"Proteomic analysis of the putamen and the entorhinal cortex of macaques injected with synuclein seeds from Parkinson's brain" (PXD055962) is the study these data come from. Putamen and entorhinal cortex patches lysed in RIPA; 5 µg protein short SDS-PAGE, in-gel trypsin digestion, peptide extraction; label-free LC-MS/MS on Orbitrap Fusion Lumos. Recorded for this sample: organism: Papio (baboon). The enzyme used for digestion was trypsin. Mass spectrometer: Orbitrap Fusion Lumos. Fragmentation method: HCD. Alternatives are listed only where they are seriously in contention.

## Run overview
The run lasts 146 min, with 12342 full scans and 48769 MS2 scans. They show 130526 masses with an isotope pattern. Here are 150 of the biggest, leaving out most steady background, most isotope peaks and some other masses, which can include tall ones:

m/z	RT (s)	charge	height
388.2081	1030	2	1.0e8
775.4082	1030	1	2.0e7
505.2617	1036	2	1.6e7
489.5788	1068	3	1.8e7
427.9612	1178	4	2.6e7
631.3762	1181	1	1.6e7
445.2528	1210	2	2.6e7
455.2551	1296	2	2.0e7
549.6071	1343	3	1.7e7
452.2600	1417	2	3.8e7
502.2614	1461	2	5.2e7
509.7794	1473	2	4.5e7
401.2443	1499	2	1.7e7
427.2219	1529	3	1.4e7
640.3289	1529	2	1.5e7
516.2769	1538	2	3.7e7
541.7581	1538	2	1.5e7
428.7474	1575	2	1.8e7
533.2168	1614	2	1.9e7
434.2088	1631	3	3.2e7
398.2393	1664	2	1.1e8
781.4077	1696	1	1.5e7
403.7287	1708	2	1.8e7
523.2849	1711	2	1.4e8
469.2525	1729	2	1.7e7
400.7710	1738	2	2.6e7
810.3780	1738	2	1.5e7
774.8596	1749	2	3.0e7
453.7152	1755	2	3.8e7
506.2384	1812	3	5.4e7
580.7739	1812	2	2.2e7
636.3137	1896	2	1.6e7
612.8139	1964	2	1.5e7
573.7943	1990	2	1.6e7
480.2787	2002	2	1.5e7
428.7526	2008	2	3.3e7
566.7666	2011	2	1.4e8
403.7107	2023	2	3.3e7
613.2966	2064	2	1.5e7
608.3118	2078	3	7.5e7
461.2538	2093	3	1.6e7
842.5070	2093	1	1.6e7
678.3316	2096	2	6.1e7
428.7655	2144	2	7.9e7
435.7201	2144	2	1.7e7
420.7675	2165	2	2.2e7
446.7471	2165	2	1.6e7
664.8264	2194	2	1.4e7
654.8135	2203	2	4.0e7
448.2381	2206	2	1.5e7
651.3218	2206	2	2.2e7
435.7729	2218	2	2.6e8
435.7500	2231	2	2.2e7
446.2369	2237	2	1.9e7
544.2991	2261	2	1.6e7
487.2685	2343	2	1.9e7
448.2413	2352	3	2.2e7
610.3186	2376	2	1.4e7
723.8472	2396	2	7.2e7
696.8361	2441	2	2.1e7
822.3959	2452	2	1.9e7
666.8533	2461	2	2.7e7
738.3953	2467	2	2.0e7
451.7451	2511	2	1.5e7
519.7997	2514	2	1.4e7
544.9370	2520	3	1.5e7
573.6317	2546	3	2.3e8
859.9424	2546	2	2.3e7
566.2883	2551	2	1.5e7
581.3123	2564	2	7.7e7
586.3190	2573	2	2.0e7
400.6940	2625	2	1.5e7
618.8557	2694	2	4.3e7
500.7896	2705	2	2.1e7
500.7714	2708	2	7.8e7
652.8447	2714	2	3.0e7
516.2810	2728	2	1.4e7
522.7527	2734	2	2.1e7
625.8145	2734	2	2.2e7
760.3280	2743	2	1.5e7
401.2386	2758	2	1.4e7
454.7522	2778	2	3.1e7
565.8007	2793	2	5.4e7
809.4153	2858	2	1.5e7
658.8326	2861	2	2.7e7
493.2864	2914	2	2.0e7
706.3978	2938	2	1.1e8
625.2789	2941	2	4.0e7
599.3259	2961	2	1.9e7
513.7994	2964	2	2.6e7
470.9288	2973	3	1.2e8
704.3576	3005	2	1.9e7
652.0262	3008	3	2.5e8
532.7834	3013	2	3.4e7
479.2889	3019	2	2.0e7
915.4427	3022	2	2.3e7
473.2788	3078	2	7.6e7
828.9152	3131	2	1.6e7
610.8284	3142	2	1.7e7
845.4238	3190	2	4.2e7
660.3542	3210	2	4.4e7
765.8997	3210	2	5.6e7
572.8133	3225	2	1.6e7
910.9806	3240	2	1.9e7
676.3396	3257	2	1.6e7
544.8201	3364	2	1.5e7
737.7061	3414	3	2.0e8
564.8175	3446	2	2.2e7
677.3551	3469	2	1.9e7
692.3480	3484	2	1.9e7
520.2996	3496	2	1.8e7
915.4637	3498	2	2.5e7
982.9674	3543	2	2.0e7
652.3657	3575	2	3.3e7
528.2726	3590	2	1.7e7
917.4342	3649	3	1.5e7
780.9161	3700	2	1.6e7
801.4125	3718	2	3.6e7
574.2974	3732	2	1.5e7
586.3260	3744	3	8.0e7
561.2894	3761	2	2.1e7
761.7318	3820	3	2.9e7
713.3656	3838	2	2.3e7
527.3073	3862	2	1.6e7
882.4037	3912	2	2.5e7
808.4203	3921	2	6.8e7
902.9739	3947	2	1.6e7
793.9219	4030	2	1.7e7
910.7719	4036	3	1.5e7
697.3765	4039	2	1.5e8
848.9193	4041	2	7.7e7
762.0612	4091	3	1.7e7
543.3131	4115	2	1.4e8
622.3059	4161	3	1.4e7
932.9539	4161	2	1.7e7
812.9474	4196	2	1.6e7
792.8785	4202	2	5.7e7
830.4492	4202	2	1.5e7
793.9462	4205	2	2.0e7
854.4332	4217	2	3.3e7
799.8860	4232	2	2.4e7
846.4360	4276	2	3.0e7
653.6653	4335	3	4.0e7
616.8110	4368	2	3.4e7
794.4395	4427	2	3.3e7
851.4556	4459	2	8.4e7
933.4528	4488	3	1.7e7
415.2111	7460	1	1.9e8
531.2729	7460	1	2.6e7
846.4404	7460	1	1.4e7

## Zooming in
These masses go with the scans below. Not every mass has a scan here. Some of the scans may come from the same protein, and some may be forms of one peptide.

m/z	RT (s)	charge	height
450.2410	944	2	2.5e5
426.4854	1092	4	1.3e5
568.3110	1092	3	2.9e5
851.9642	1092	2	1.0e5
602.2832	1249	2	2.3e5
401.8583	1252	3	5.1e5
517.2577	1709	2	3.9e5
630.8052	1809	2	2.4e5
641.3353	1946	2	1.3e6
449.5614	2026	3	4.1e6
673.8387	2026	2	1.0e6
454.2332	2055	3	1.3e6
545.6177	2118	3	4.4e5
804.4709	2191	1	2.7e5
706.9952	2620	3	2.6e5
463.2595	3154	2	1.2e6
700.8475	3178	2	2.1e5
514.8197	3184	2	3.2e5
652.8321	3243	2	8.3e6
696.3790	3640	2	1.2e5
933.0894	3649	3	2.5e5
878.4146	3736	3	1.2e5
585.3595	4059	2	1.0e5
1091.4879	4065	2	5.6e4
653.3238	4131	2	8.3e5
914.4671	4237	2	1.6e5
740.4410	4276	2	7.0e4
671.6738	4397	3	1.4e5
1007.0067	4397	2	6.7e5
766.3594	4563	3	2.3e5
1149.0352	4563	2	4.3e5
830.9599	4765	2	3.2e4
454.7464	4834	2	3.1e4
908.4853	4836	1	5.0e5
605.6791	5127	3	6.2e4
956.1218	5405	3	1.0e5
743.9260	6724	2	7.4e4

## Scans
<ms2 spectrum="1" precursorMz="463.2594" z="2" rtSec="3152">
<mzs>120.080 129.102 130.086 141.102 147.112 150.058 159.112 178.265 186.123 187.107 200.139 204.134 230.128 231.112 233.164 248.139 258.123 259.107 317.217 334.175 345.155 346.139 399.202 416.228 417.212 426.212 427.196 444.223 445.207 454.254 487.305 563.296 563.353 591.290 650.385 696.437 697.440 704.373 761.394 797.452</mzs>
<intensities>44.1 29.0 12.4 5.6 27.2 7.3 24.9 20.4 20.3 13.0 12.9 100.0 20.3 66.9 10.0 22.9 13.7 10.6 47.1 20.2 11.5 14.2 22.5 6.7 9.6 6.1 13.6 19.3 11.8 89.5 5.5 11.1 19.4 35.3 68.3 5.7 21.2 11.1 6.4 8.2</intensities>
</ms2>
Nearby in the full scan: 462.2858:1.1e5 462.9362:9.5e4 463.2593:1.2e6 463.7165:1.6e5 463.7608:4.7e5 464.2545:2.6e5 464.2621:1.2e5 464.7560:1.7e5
Candidate sequences:
  QFSVFLGK [0.99]
Source protein: Glutathione S-transferase (A0A096N2L3, Papio anubis)
Assigned peaks: 147.112: y1, 204.134: y2, 317.217: y3, 563.353: y5, 650.385: y6, 797.452: y7, 129.102: y1-18, 130.086: y1-17, 186.123: y2-18, 187.107: y2-17, 258.123: b2-18, 259.107: b2-17, 345.155: b3-18, 346.139: b3-17, 444.223: b4-18, 445.207: b4-17, 591.290: b5-18, 704.373: b6-18, 761.394: b7-18, 248.139: a2, 454.254: parent-18(2+), 334.175: internal FSV, 120.080: imm(F)

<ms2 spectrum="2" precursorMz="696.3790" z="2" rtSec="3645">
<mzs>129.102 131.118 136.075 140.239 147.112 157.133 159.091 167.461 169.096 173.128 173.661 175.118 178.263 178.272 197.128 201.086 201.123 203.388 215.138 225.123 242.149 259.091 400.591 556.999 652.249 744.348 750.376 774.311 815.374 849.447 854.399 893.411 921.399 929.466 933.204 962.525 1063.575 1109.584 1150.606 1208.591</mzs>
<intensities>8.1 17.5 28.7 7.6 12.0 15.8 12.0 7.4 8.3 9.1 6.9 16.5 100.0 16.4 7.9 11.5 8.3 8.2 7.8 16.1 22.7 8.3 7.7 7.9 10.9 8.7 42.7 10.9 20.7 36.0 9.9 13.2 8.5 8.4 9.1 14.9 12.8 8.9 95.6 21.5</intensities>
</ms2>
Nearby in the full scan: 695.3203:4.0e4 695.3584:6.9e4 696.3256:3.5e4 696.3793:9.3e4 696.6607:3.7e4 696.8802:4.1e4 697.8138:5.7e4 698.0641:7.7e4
Candidate sequences:
  LQSTLVFEEIGR [0.99]
Source protein: Peroxisomal multifunctional enzyme type 2 (HSD17B4, A0A096MSY0, Papio anubis)
Assigned peaks: 175.118: y1, 750.376: y6, 849.447: y7, 962.525: y8, 1063.575: y9, 1150.606: y10, 242.149: b2, 225.123: b2-17

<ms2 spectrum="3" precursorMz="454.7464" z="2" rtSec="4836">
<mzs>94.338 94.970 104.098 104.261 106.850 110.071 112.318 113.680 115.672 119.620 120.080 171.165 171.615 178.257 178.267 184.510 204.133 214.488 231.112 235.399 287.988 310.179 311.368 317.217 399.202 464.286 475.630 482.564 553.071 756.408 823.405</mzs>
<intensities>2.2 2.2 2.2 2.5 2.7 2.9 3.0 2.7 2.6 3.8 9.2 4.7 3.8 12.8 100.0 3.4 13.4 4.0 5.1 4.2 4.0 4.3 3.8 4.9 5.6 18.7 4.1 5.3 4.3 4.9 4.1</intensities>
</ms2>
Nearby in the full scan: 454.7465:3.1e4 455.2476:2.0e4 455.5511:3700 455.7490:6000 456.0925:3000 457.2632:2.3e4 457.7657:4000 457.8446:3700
Candidate sequences:
  [-17.0265]-QFSVFLGK [0.90]
Source protein: Glutathione S-transferase (A0A096N2L3, Papio anubis)
Assigned peaks: 204.133: y2, 317.217: y3, 464.286: y4, 231.112: a2, 120.080: imm(F)

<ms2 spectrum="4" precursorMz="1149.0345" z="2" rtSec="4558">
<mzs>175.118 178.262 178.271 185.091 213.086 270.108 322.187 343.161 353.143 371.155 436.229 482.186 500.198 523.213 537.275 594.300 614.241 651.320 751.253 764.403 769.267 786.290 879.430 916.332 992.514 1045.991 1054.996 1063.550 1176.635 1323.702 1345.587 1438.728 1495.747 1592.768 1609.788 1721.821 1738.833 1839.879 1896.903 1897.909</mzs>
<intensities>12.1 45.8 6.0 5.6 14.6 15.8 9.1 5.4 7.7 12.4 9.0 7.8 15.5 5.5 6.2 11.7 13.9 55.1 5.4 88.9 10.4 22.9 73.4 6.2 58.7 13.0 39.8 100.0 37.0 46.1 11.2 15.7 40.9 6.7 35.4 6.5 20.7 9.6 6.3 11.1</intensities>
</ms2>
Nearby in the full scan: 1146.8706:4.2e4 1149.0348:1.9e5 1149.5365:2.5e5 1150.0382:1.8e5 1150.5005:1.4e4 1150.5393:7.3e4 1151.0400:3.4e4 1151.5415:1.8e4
Candidate sequences:
  STPDGTENGDFLALDLGGTNFR [0.99]
Source protein: hexokinase (HK1, A0A096P4Z4, Papio anubis)
Assigned peaks: 175.118: y1, 322.187: y2, 436.229: y3, 537.275: y4, 594.300: y5, 651.320: y6, 764.403: y7, 879.430: y8, 992.514: y9, 1063.550: y10, 1176.635: y11, 1323.702: y12, 1438.728: y13, 1495.747: y14, 1609.788: y15, 1738.833: y16, 1839.879: y17, 1896.903: y18, 1054.996: y20(2+), 1592.768: y15-17, 1721.821: y16-17, 1045.991: y20-18(2+), 185.091: internal PD-28, 213.086: internal PD, 270.108: internal PDG, 343.161: internal DLGG, 371.155: internal TPDG, 500.198: internal PDGTE, 614.241: internal PDGTEN, 1897.909: y18 iso1

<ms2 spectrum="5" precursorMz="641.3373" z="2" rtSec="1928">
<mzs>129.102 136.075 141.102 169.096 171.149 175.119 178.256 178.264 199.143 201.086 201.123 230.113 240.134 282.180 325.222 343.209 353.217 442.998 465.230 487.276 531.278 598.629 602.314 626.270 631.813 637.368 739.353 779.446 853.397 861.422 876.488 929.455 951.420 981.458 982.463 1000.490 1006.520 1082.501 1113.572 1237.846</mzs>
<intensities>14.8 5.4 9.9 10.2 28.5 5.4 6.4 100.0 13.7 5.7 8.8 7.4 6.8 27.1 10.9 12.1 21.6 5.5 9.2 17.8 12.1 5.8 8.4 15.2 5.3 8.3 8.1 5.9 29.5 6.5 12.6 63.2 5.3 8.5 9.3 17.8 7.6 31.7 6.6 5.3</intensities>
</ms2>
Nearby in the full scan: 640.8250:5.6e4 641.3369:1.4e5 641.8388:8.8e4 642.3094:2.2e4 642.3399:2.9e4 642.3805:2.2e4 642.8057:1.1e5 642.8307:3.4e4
Candidate sequences:
  APLAPTEAPDTAK [0.90]
Source protein: Unc-13 homolog A (UNC13A, A0A2I3MSK2, Papio anubis)
Assigned peaks: 531.278: y5, 602.314: y6, 929.455: y9, 465.230: y9(2+), 1000.490: y10, 1113.572: y11, 169.096: b2, 282.180: b3, 353.217: b4, 129.102: y1-18, 201.123: y2-17, 141.102: a2, 325.222: a4

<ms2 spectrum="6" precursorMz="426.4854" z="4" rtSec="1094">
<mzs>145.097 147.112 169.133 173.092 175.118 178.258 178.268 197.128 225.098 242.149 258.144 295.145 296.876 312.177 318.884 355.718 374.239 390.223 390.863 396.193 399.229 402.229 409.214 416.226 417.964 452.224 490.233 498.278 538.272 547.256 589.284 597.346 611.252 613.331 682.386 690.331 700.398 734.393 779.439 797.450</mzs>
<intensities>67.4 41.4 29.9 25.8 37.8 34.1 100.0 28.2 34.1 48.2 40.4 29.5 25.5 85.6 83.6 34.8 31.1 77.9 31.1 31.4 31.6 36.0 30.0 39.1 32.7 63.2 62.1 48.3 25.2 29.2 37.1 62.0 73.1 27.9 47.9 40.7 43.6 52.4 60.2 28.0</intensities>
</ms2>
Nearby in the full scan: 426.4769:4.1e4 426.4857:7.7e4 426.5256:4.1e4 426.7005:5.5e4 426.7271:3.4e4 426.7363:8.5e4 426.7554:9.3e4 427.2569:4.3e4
Candidate sequences:
  ATGQSHKPVPPTQVQK [0.90]
Source protein: Calcium-dependent secretion activator 1 (A0A2I3MN36, Papio anubis)
Assigned peaks: 147.112: y1, 374.239: y3, 700.398: y6, 797.450: y7, 399.229: y7(2+), 173.092: b2, 258.144: y2-17, 682.386: y6-18, 779.439: y7-18, 390.223: y7-18(2+), 145.097: a2

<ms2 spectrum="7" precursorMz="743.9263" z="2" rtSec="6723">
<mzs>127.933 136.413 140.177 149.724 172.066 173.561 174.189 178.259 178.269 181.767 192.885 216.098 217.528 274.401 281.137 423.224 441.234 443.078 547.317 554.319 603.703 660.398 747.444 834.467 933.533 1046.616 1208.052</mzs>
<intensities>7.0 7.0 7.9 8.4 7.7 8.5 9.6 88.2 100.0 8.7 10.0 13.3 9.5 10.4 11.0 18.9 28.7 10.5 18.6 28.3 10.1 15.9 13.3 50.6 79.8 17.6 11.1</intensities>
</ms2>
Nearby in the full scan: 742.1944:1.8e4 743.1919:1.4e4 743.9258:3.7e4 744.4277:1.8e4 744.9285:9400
Candidate sequences:
  LPETITPRGPLHR [0.60]
  other [0.40]
Source protein: FRY microtubule binding protein (FRY, A0A2I3MXK3, Papio anubis), if the peptide is right
Assigned peaks: 933.533: y8, 1046.616: y9, 441.234: b4, 554.319: b5, 423.224: b4-18

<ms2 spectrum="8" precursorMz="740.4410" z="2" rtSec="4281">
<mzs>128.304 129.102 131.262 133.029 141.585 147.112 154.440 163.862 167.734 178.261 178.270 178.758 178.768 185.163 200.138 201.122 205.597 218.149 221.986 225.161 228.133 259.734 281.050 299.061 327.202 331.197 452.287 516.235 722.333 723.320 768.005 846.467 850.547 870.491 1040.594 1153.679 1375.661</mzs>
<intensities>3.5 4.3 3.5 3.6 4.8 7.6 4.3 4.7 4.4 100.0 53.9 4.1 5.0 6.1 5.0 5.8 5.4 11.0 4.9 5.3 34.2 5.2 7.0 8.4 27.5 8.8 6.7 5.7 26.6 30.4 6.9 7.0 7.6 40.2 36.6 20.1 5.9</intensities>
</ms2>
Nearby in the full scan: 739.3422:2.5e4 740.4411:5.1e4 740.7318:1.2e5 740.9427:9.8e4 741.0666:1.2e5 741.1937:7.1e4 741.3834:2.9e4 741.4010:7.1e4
Candidate sequences:
  LNVIGIPSEIISPK [0.90]
Source protein: Pyruvate dehydrogenase phosphatase regulatory subunit, mitochondrial (PDPR, A0A096NLW6, Papio anubis)
Assigned peaks: 147.112: y1, 331.197: y3, 870.491: y8, 1040.594: y10, 1153.679: y11, 228.133: b2, 327.202: b3, 129.102: y1-18, 200.138: a2

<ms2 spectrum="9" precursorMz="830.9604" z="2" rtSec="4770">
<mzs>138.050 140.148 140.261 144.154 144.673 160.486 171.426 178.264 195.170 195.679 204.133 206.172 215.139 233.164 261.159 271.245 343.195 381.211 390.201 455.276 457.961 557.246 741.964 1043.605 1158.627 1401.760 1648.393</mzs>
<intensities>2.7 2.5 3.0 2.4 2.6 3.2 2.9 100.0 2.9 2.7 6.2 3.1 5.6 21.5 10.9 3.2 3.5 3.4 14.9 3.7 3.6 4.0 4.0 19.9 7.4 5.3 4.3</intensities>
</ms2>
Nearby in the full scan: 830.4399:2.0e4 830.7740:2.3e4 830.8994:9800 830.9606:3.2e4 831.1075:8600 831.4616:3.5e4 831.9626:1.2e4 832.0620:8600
Candidate sequences:
  LFEIDPTSGVVSLVGK [0.90]
Source protein: Protocadherin 7 (PCDH7, A0A2I3M9R2, Papio anubis)
Assigned peaks: 204.133: y2, 1043.605: y11, 261.159: b2, 390.201: b3, 233.164: a2, 343.195: internal SGVV

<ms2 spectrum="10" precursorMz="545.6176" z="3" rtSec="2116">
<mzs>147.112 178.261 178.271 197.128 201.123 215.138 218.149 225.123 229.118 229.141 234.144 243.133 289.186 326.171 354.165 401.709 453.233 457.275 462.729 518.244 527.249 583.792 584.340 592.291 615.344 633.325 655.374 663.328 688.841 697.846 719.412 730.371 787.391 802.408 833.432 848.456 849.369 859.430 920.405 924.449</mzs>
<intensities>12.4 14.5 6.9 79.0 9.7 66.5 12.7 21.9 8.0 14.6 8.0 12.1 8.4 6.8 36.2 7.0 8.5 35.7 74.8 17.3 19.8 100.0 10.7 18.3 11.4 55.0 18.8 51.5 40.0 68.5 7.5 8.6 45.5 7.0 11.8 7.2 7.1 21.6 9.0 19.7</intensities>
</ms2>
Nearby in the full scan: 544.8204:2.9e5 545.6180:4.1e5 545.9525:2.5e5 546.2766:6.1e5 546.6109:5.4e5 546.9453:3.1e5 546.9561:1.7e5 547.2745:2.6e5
Candidate sequences:
  KADIGVAM[+15.9949]GIAGSDVSK [0.99]
Source protein: Sodium/potassium-transporting ATPase subunit alpha (ATP1A3, A0A2I3LDI5, Papio anubis)
Assigned peaks: 147.112: y1, 234.144: y2, 592.291: y6, 663.328: y7, 833.432: y9, 584.340: b6, 655.374: b7, 802.408: b8, 401.709: b8(2+), 859.430: b9, 518.244: y5-17

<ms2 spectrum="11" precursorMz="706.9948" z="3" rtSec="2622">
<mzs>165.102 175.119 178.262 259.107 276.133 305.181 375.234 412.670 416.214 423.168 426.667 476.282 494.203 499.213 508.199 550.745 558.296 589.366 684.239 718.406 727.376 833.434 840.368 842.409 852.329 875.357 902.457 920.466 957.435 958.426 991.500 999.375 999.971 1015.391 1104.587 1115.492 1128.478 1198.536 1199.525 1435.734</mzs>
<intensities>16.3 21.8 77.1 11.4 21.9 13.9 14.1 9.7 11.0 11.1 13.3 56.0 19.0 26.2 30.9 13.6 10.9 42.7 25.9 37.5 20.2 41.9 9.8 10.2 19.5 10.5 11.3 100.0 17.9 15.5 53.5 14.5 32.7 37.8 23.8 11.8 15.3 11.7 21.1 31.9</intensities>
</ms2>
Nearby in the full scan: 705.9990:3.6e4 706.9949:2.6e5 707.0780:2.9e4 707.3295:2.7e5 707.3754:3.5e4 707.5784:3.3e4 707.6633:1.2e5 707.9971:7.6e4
Candidate sequences:
  C[+57.0215]NE[+14.0157]EHPAYLASDEITTVR [0.45]
  C[+57.0215]NEE[+14.0157]HPAYLASDEITTVR [0.45]
Source protein: Dynamin-like GTPase OPA1, mitochondrial (OPA1, A0A096N7T0, Papio anubis)
Assigned peaks (best match): 175.119: y1, 375.234: y3, 476.282: y4, 589.366: y5, 718.406: y6, 833.434: y7, 920.466: y8, 991.500: y9, 1104.587: y10, 1435.734: y13, 684.239: b5, 852.329: b7, 426.667: b7(2+), 1015.391: b8, 508.199: b8(2+), 1128.478: b9, 902.457: y8-18

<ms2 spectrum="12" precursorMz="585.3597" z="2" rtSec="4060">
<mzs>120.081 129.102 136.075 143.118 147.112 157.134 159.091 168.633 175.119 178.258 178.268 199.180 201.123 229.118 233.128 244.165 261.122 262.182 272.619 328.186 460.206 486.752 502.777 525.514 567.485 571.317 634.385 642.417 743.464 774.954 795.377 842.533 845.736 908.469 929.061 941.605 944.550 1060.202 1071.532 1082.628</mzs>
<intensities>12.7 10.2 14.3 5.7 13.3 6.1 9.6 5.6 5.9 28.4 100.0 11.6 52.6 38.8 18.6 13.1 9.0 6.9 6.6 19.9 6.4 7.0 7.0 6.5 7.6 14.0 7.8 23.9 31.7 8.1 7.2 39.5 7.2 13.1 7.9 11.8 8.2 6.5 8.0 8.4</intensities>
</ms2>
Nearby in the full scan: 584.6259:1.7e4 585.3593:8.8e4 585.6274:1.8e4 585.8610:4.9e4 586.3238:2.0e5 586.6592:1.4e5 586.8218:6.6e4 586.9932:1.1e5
Candidate sequences:
  DLVVTPATILK [0.99]
Source protein: Branched-chain-amino-acid aminotransferase (BCAT1, A0A2I3LTP3, Papio anubis)
Assigned peaks: 147.112: y1, 642.417: y6, 743.464: y7, 842.533: y8, 941.605: y9, 229.118: b2, 328.186: b3, 129.102: y1-18, 201.123: a2

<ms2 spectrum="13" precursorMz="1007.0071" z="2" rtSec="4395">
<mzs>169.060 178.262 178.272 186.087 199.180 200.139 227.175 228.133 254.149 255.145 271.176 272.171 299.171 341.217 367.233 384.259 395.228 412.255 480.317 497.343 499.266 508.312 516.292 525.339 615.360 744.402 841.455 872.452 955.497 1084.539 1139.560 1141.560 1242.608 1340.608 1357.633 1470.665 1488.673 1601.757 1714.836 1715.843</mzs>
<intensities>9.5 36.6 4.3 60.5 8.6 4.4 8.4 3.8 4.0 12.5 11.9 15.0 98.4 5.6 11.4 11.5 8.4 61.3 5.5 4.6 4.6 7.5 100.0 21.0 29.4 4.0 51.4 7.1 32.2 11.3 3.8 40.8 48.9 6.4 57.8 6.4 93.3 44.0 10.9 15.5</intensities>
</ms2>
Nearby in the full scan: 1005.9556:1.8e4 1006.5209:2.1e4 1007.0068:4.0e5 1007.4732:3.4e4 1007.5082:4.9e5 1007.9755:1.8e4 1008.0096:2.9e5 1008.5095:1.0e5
Candidate sequences:
  ANILIMDTGENPEVPFPR [0.99]
Source protein: V-type proton ATPase subunit a (ATP6V0A1, A0A096P5T1, Papio anubis)
Assigned peaks: 272.171: y2, 516.292: y4, 615.360: y5, 744.402: y6, 841.455: y7, 955.497: y8, 1084.539: y9, 1141.560: y10, 1242.608: y11, 1357.633: y12, 1488.673: y13, 1601.757: y14, 1714.836: y15, 186.087: b2, 299.171: b3, 412.255: b4, 525.339: b5, 872.452: b8, 255.145: y2-17, 499.266: y4-17, 1340.608: y12-17, 1470.665: y13-18, 169.060: b2-17, 395.228: b4-17, 508.312: b5-17, 271.176: a3, 384.259: a4, 497.343: a5, 199.180: internal IL-28, 200.139: internal NI-28, 227.175: internal IL, 228.133: internal NI, 341.217: internal NIL, 1715.843: y15 iso1

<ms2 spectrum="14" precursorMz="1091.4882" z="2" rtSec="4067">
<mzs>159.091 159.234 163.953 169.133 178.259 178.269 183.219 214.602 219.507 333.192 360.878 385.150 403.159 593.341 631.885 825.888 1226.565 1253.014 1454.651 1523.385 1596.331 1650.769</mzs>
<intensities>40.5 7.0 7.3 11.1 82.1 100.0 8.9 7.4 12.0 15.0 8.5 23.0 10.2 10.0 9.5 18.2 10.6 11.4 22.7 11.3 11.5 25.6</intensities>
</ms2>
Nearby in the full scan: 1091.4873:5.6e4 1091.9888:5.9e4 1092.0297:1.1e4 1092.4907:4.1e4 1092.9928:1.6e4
Candidate sequences:
  ESWEPVNNGSGTSEDLFWK [0.90]
Source protein: a variant or close relative of Calcium-dependent secretion activator 1 (A0A2I3MN36, Papio anubis)
Assigned peaks: 333.192: y2, 593.341: y4, 1226.565: y11, 1454.651: y13, 1650.769: y15, 825.888: y15(2+), 403.159: b3, 385.150: b3-18, 159.091: imm(W)

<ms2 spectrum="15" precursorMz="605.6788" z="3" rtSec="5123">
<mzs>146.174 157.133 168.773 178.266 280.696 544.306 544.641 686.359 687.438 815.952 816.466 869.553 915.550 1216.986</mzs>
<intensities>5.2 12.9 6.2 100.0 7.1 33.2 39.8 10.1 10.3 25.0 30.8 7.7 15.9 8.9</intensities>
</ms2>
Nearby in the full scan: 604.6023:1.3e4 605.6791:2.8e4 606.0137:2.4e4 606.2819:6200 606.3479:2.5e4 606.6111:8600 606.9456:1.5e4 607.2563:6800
Candidate sequences:
  LAPDFDKIVESLNLLK [0.90]
Source protein: Dynamin-like GTPase OPA1, mitochondrial (OPA1, A0A096N7T0, Papio anubis)
Assigned peaks: 687.438: y6, 816.466: y7, 915.550: y8, 815.952: y14(2+), 544.306: y14(3+), 157.133: a2, 544.641: y14(3+) iso1

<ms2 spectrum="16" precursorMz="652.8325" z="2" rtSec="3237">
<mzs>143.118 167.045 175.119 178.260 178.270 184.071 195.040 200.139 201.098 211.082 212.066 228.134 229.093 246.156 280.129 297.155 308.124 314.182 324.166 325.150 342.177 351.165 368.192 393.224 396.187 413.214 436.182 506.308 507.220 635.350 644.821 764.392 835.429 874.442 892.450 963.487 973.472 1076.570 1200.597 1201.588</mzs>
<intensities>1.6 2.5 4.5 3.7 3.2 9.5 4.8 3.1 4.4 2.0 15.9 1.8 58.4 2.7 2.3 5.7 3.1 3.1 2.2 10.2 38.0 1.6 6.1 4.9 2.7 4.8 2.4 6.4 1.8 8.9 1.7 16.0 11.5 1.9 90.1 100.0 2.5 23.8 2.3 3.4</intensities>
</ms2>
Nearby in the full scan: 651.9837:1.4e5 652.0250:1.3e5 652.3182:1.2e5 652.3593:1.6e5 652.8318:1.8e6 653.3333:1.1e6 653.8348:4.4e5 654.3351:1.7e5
Candidate sequences:
  NNLAGAEELFAR [0.99]
Source protein: Clathrin heavy chain (CLTC, A0A096P4W8, Papio anubis)
Assigned peaks: 175.119: y1, 246.156: y2, 393.224: y3, 506.308: y4, 635.350: y5, 764.392: y6, 835.429: y7, 892.450: y8, 963.487: y9, 1076.570: y10, 229.093: b2, 342.177: b3, 413.214: b4, 874.442: y8-18, 211.082: b2-18, 212.066: b2-17, 324.166: b3-18, 325.150: b3-17, 396.187: b4-17, 201.098: a2, 314.182: a3, 200.139: internal NL-28, 228.134: internal NL

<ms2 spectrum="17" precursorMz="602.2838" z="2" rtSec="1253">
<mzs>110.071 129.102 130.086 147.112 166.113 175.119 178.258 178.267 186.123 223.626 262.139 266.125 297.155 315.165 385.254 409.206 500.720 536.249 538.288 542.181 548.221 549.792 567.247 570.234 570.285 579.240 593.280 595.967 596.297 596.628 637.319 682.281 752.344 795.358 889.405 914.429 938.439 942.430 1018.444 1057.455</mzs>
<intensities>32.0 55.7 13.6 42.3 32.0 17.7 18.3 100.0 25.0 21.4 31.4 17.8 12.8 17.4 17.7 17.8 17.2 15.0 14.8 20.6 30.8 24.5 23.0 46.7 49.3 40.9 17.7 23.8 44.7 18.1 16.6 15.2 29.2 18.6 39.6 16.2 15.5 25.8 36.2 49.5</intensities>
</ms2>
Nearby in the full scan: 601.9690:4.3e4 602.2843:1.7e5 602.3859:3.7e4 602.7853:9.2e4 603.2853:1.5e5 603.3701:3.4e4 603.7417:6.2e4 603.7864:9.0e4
Candidate sequences:
  GKEHDDIFDK [0.99]
Source protein: Dynamin-like GTPase OPA1, mitochondrial (OPA1, A0A096N7T0, Papio anubis)
Assigned peaks: 147.112: y1, 262.139: y2, 409.206: y3, 637.319: y5, 752.344: y6, 889.405: y7, 1018.444: y8, 186.123: b2, 315.165: b3, 567.247: b5, 682.281: b6, 795.358: b7, 942.430: b8, 1057.455: b9, 129.102: y1-18, 130.086: y1-17, 500.720: y8-18(2+), 297.155: b3-18, 914.429: a8, 593.280: parent-18(2+), 110.071: imm(H)

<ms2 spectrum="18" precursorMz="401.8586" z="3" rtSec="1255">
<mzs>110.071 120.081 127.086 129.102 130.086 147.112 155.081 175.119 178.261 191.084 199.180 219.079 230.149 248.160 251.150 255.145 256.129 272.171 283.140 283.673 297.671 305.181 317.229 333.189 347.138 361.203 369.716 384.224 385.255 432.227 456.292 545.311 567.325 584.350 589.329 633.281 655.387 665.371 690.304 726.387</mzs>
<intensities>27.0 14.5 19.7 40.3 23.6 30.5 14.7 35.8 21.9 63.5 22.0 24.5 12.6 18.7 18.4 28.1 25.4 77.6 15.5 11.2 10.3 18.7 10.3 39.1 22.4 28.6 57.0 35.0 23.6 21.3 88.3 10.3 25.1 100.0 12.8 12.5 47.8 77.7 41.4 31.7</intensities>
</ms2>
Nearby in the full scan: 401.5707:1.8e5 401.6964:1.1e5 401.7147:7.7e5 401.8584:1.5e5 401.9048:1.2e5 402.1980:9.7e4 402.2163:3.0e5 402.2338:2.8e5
Candidate sequences:
  GKEHDDIFDK [0.60]
  other [0.40]
Source protein: Dynamin-like GTPase OPA1, mitochondrial (OPA1, A0A096N7T0, Papio anubis), if the peptide is right
Assigned peaks: 147.112: y1, 129.102: y1-18, 130.086: y1-17, 110.071: imm(H), 120.081: imm(F)
Probable second peptide in the scan: M[+15.9949]AQALPR, 2+, precursor 401.71. Ions: 175.119: y1, 219.079: b2, 272.171: y2, 347.138: b3, 385.255: y3, 456.292: y4, 584.350: y5, 655.387: y6

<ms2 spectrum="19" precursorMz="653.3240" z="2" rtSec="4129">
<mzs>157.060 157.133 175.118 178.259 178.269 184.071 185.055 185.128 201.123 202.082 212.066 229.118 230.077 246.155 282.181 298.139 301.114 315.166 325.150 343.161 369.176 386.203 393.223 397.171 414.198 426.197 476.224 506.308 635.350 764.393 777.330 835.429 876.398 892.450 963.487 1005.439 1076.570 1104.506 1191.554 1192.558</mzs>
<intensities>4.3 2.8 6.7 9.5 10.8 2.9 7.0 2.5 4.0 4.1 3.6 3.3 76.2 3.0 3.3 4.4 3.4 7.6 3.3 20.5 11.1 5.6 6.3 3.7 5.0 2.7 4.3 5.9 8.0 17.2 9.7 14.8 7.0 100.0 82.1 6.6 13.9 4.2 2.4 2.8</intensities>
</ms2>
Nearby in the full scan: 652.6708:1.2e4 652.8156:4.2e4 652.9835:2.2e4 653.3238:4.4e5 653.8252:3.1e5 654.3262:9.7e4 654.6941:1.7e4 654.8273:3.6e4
Relative to scan 16, the neutral mass is about 0.98 Da heavier. Recurring here: scan 16's y3, y4, y5, y6, y7, y8, y9 and y10. Moved by the same mass: scan 16's b2 to 230.077, b3 to 343.161, b4 to 414.198.
Candidate sequences:
  NN[+0.9840]LAGAEELFAR [0.70]
  N[+0.9840]NLAGAEELFAR [0.30]
Source protein: Clathrin heavy chain (CLTC, A0A096P4W8, Papio anubis)
Assigned peaks (best match): 175.118: y1, 246.155: y2, 393.223: y3, 506.308: y4, 635.350: y5, 764.393: y6, 835.429: y7, 892.450: y8, 963.487: y9, 1076.570: y10, 230.077: b2, 343.161: b3, 414.198: b4, 212.066: b2-18, 325.150: b3-18, 397.171: b4-17, 202.082: a2, 315.166: a3, 386.203: a4, 157.133: internal LA-28, 185.128: internal LA, 201.123: internal N[+0.9840]L-28, 229.118: internal N[+0.9840]L

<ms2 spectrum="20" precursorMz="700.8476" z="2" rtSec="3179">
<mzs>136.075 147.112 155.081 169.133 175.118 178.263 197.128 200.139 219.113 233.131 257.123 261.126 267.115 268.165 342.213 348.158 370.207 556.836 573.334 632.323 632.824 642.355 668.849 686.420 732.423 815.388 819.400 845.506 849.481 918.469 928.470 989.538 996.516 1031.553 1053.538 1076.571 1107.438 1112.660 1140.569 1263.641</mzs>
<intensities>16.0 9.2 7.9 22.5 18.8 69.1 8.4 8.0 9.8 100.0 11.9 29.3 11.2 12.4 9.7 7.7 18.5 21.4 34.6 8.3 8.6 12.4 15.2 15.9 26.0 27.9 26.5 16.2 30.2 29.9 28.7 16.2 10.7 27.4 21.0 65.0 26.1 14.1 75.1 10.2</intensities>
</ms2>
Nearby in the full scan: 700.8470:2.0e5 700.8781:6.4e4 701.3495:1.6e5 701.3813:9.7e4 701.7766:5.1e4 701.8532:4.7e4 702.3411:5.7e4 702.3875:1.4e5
Candidate sequences:
  M[+15.9949]ISGM[+15.9949]YLGEIVR [0.99]
Source protein: hexokinase (HK1, A0A096P4Z4, Papio anubis)
Assigned peaks: 175.118: y1, 573.334: y5, 686.420: y6, 849.481: y7, 996.516: y8, 1053.538: y9, 1140.569: y10, 261.126: b2, 348.158: b3, 989.538: y9-64, 1076.571: y10-64, 197.128: b2-64, 233.131: a2, 668.849: parent-64(2+), 136.075: imm(Y)

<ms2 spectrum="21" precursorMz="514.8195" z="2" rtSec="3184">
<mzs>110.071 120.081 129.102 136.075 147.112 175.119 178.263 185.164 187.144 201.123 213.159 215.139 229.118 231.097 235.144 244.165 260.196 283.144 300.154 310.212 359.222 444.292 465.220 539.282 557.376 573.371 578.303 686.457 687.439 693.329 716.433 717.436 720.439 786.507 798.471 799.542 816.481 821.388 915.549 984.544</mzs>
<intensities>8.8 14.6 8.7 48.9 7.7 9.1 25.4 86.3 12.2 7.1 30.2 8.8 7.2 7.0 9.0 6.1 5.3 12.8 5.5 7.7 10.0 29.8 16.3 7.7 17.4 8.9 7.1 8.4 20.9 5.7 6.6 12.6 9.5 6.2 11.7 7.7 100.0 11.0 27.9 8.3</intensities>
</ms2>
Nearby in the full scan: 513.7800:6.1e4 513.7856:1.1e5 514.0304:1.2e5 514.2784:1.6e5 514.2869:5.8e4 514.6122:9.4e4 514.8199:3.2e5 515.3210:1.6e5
Relative to scan 15, this peptide measures about 786.39 Da lighter. Shared peaks include scan 15's y6, y7 and y8.
Candidate sequences:
  IVESLNLLK [0.99]
Source protein: Dynamin-like GTPase OPA1, mitochondrial (OPA1, A0A096N7T0, Papio anubis)
Assigned peaks: 147.112: y1, 260.196: y2, 244.165: y4(2+), 687.439: y6, 816.481: y7, 915.549: y8, 213.159: b2, 129.102: y1-18, 798.471: y7-18, 185.164: a2, 201.123: internal SL, 229.118: internal VE

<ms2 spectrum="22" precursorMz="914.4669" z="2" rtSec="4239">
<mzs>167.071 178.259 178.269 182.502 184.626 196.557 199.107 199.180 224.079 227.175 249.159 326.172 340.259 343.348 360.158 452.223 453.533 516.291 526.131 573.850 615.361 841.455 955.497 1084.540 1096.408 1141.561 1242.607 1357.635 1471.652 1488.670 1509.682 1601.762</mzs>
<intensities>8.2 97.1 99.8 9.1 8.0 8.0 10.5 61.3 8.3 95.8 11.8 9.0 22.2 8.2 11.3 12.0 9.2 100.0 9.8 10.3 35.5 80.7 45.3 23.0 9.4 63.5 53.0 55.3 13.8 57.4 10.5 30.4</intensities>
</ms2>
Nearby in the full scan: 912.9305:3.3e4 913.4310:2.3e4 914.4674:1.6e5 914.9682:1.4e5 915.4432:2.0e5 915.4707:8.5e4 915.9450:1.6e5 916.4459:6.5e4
Against scan 13, this peptide measures about 185.08 Da lighter. Shared peaks include scan 13's y5, y7, y8, y10, y11, y12, y13 and y14. Moved by the same mass: that scan's b4 to 227.175 (b2 here), b5 to 340.259 (b3 here).
Candidate sequences:
  ILIMDTGENPEVPFPR [0.99]
Source protein: V-type proton ATPase subunit a (ATP6V0A1, A0A096P5T1, Papio anubis)
Assigned peaks: 516.291: y4, 615.361: y5, 841.455: y7, 955.497: y8, 1141.561: y10, 1242.607: y11, 1357.635: y12, 1488.670: y13, 1601.762: y14, 227.175: b2, 340.259: b3, 1084.540: b10, 1471.652: y13-17, 199.180: a2, 326.172: internal PEV, 360.158: internal IMD

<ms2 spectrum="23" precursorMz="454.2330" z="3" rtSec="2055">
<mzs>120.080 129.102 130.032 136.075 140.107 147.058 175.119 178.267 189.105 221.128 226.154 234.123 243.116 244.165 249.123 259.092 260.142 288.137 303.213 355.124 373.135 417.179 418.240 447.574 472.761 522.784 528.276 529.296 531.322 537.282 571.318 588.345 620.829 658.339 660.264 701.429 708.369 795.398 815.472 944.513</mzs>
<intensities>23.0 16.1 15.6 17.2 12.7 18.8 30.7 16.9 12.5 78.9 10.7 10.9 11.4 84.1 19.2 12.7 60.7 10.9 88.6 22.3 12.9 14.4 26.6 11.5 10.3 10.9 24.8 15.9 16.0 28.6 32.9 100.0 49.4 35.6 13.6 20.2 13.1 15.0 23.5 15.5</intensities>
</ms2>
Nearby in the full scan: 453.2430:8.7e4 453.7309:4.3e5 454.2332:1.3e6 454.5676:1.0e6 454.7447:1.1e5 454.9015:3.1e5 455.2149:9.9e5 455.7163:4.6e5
Candidate sequences:
  C[+71.0371]LEENLGIDKR [0.75]
  other [0.25]
Source protein: Amino acid transporter (SLC1A2, A0A2I3LZQ5, Papio anubis), if the peptide is right
Assigned peaks: 175.119: y1, 303.213: y2, 418.240: y3, 531.322: y4, 588.345: y5, 701.429: y6, 815.472: y7, 944.513: y8, 472.761: y8(2+), 537.282: y9(2+), 288.137: b2, 417.179: b3, 660.264: b5, 571.318: y5-17, 528.276: y9-18(2+), 147.058: a1, 260.142: a2, 259.092: internal EE, 355.124: internal EEN-18, 373.135: internal EEN

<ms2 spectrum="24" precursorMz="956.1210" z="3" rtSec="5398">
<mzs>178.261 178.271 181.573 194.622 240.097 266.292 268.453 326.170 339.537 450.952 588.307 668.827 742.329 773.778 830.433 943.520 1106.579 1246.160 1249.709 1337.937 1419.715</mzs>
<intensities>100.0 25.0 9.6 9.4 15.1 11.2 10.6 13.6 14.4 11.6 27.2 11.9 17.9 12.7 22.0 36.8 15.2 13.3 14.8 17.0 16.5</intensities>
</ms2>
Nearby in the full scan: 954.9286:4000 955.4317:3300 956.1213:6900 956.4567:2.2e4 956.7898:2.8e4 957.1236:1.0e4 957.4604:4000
Candidate sequences:
  EQPLDEEMKEAFQNAYLELGGLGER [0.60]
  other [0.40]
Source protein: Sodium/potassium-transporting ATPase subunit alpha (ATP1A3, A0A2I3LDI5, Papio anubis), if the peptide is right
Assigned peaks: 588.307: y6, 830.433: y8, 943.520: y9, 1106.579: y10, 1419.715: y13, 240.097: b2-18, 326.170: internal PLD

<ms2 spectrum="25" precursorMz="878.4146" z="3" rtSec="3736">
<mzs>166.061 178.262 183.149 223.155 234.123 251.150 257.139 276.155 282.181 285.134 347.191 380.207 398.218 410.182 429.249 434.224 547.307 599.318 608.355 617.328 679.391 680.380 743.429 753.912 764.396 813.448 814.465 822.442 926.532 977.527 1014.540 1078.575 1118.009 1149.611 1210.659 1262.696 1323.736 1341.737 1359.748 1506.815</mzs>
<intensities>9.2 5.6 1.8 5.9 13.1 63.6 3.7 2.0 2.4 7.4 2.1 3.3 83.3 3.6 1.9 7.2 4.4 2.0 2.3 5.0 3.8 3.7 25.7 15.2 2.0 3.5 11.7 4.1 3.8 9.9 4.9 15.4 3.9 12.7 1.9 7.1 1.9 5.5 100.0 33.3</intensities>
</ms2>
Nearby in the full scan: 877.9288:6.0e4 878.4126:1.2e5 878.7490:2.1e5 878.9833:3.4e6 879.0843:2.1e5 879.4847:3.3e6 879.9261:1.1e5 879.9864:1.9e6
Candidate sequences: no reliable match

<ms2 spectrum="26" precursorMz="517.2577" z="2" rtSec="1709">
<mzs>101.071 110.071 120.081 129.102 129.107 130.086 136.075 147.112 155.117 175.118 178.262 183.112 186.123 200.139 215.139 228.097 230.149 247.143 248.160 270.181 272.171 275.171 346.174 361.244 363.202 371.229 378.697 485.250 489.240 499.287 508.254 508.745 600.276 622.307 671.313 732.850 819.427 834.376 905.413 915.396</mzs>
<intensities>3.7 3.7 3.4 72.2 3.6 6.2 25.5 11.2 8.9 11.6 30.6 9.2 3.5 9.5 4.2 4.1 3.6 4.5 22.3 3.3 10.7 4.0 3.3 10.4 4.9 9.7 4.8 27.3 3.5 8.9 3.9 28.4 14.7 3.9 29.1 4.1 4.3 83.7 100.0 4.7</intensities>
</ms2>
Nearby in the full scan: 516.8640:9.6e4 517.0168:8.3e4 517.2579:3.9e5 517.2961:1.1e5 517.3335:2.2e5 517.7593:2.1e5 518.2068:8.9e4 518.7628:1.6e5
Candidate sequences:
  KAYADFYR [0.99]
Source protein: Cytochrome c oxidase subunit 6C (COX6C, A0A2I3LZ64, Papio anubis)
Assigned peaks: 175.118: y1, 485.250: y3, 600.276: y4, 671.313: y5, 834.376: y6, 905.413: y7, 200.139: b2, 363.202: b3, 183.112: b2-17, 346.174: b3-17, 508.254: parent-18(2+), 508.745: parent-17(2+), 120.081: imm(F), 136.075: imm(Y)

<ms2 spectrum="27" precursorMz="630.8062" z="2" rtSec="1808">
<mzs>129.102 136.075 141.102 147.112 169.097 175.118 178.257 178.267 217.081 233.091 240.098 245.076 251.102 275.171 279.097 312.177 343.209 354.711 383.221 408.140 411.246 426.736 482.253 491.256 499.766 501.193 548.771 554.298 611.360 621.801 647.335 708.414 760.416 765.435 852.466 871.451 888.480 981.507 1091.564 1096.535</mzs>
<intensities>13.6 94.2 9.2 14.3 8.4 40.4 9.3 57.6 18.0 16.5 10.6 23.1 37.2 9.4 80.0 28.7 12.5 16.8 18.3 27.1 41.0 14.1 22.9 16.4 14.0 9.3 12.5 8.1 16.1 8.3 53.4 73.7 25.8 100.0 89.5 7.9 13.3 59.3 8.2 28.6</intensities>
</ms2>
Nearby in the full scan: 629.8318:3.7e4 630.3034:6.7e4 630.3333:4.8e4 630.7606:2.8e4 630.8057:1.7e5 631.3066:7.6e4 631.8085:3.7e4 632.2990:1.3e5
Candidate sequences:
  DEQQISDAVQK [0.99]
Source protein: Hydroxysteroid dehydrogenase-like protein 2 (HSDL2, A0A096P0V4, Papio anubis)
Assigned peaks: 147.112: y1, 275.171: y2, 647.335: y6, 760.416: y7, 888.480: y8, 245.076: b2, 501.193: b4, 129.102: y1-18, 871.451: y8-17, 499.766: y9-18(2+), 217.081: a2, 621.801: parent-18(2+)

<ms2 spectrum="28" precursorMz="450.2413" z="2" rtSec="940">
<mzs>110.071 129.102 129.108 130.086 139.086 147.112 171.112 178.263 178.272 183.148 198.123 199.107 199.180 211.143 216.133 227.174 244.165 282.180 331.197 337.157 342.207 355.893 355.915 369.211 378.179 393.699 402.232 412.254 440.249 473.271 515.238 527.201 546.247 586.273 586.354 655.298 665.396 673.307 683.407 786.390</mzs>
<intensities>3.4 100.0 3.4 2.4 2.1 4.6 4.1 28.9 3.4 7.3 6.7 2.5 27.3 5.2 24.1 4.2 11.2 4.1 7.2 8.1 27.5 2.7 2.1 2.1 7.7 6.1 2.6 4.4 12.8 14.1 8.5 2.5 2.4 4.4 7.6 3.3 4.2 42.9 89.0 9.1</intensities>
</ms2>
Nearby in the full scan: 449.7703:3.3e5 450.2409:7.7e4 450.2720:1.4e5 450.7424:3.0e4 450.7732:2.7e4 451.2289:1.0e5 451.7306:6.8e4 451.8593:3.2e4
Candidate sequences:
  IISAHGC[+71.0371]K [0.75]
  other [0.25]
Source protein: Sodium/potassium-transporting ATPase subunit alpha (ATP1A3, A0A2I3LDI5, Papio anubis), if the peptide is right
Assigned peaks: 147.112: y1, 378.179: y3, 515.238: y4, 586.273: y5, 673.307: y6, 337.157: y6(2+), 786.390: y7, 393.699: y7(2+), 227.174: b2, 129.102: y1-18, 130.086: y1-17, 655.298: y6-18, 199.180: a2, 110.071: imm(H)

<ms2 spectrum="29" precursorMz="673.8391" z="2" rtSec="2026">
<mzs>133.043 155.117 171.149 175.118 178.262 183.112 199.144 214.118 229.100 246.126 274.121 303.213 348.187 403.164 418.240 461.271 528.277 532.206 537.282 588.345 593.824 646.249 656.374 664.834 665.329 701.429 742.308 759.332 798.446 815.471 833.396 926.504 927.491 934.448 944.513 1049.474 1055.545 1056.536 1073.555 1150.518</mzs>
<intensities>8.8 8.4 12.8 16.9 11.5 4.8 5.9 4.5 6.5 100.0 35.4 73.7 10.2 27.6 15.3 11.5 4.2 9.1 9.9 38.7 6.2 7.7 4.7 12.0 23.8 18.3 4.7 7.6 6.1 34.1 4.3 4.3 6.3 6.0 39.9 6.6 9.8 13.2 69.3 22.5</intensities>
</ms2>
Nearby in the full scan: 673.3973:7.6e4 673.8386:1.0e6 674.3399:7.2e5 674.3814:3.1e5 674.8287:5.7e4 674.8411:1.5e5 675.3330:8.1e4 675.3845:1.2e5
Candidate sequences:
  C[+57.0215]LEENLGIDKR [0.99]
Source protein: Amino acid transporter (SLC1A2, A0A2I3LZQ5, Papio anubis)
Assigned peaks: 175.118: y1, 303.213: y2, 418.240: y3, 588.345: y5, 701.429: y6, 815.471: y7, 944.513: y8, 1073.555: y9, 537.282: y9(2+), 593.824: y10(2+), 274.121: b2, 403.164: b3, 532.206: b4, 646.249: b5, 759.332: b6, 798.446: y7-17, 926.504: y8-18, 927.491: y8-17, 1055.545: y9-18, 1056.536: y9-17, 528.277: y9-18(2+), 742.308: b6-17, 133.043: a1, 246.126: a2, 664.834: parent-18(2+), 665.329: parent-17(2+)

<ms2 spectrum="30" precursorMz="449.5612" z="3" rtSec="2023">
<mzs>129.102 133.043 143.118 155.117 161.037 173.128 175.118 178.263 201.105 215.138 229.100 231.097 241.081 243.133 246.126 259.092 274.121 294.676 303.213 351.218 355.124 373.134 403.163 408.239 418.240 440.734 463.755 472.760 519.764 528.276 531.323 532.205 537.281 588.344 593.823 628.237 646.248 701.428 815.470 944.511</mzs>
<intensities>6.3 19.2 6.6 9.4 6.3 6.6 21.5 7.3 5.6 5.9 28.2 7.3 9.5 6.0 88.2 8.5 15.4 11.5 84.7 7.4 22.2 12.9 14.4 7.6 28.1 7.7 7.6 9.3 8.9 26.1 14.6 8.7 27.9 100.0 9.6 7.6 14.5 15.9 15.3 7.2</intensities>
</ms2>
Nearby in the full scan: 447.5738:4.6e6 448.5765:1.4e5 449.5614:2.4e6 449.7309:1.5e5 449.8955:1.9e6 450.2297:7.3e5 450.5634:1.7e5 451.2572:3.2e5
Same neutral mass as scan 29, at another charge and at about the same time. Recurring here: scan 29's y2, y3, y5, y6, y7, y8, y9(2+) and y10(2+).
Candidate sequences:
  C[+57.0215]LEENLGIDKR [0.99]
Source protein: Amino acid transporter (SLC1A2, A0A2I3LZQ5, Papio anubis)
Assigned peaks: 175.118: y1, 303.213: y2, 418.240: y3, 531.323: y4, 588.344: y5, 294.676: y5(2+), 701.428: y6, 351.218: y6(2+), 815.470: y7, 408.239: y7(2+), 944.511: y8, 472.760: y8(2+), 537.281: y9(2+), 593.823: y10(2+), 274.121: b2, 403.163: b3, 532.205: b4, 646.248: b5, 463.755: y8-18(2+), 528.276: y9-18(2+), 628.237: b5-18, 133.043: a1, 246.126: a2, 215.138: internal LE-28, 231.097: internal EE-28, 241.081: internal EE-18, 243.133: internal LE, 259.092: internal EE, 355.124: internal EEN-18, 373.134: internal EEN

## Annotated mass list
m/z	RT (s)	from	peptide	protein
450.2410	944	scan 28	IISAHGC[+71.0371]K (uncertain)	ATP1A3, if the peptide is right
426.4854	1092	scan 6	ATGQSHKPVPPTQVQK	Calcium-dependent secretion activator 1 (A0A2I3MN36)
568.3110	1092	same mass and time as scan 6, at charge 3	ATGQSHKPVPPTQVQK	Calcium-dependent secretion activator 1 (A0A2I3MN36)
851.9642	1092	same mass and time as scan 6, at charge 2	ATGQSHKPVPPTQVQK	Calcium-dependent secretion activator 1 (A0A2I3MN36)
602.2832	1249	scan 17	GKEHDDIFDK	OPA1
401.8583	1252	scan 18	GKEHDDIFDK (uncertain)	OPA1, if the peptide is right
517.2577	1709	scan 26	KAYADFYR	COX6C
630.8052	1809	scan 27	DEQQISDAVQK	HSDL2
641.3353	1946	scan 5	APLAPTEAPDTAK	UNC13A
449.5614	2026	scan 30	C[+57.0215]LEENLGIDKR	SLC1A2
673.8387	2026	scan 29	C[+57.0215]LEENLGIDKR	SLC1A2
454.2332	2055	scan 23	C[+71.0371]LEENLGIDKR (uncertain)	SLC1A2, if the peptide is right
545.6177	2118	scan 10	KADIGVAM[+15.9949]GIAGSDVSK	ATP1A3
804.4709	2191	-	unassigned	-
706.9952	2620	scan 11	C[+57.0215]NE[+14.0157]EHPAYLASDEITTVR (site uncertain)	OPA1
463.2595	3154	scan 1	QFSVFLGK	Glutathione S-transferase (A0A096N2L3)
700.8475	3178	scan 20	M[+15.9949]ISGM[+15.9949]YLGEIVR	HK1
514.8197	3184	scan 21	IVESLNLLK	OPA1
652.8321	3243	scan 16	NNLAGAEELFAR	CLTC
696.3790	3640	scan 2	LQSTLVFEEIGR	HSD17B4
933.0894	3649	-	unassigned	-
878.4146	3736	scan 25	unassigned	-
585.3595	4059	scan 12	DLVVTPATILK	BCAT1
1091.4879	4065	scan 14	ESWEPVNNGSGTSEDLFWK	a variant or close relative of Calcium-dependent secretion activator 1 (A0A2I3MN36)
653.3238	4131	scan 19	NN[+0.9840]LAGAEELFAR (site uncertain)	CLTC
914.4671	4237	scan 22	ILIMDTGENPEVPFPR	ATP6V0A1
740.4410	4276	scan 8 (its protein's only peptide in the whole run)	LNVIGIPSEIISPK	PDPR (rests on one peptide)
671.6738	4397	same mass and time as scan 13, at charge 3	ANILIMDTGENPEVPFPR	ATP6V0A1
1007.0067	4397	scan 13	ANILIMDTGENPEVPFPR	ATP6V0A1
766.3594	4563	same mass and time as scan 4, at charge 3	STPDGTENGDFLALDLGGTNFR	HK1
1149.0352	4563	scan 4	STPDGTENGDFLALDLGGTNFR	HK1
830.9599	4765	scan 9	LFEIDPTSGVVSLVGK	PCDH7
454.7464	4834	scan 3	[-17.0265]-QFSVFLGK	Glutathione S-transferase (A0A096N2L3)
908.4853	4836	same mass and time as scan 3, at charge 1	[-17.0265]-QFSVFLGK	Glutathione S-transferase (A0A096N2L3)
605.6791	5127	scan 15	LAPDFDKIVESLNLLK	OPA1
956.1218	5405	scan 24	EQPLDEEMKEAFQNAYLELGGLGER (uncertain)	ATP1A3, if the peptide is right
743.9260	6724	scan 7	LPETITPRGPLHR (uncertain)	FRY, if the peptide is right

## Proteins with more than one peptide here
- Scans 4 and 20: 2 peptides of hexokinase (HK1, A0A096P4Z4, Papio anubis). These scans cover residues 518-539 and 744-755 of its 917 residues.
- Scans 6 and 14: 2 peptides of Calcium-dependent secretion activator 1 (A0A2I3MN36, Papio anubis) or of its close relatives.
- Scans 11, 15, 17 and 21: 4 peptides of Dynamin-like GTPase OPA1, mitochondrial (OPA1, A0A096N7T0, Papio anubis). These scans cover residues 165-180, 727-736 and 838-855 of its 997 residues. Scan 18 may belong here too.
- Scans 13 and 22: 2 peptides of V-type proton ATPase subunit a (ATP6V0A1, A0A096P5T1, Papio anubis). These scans cover residues 75-92 of its 837 residues.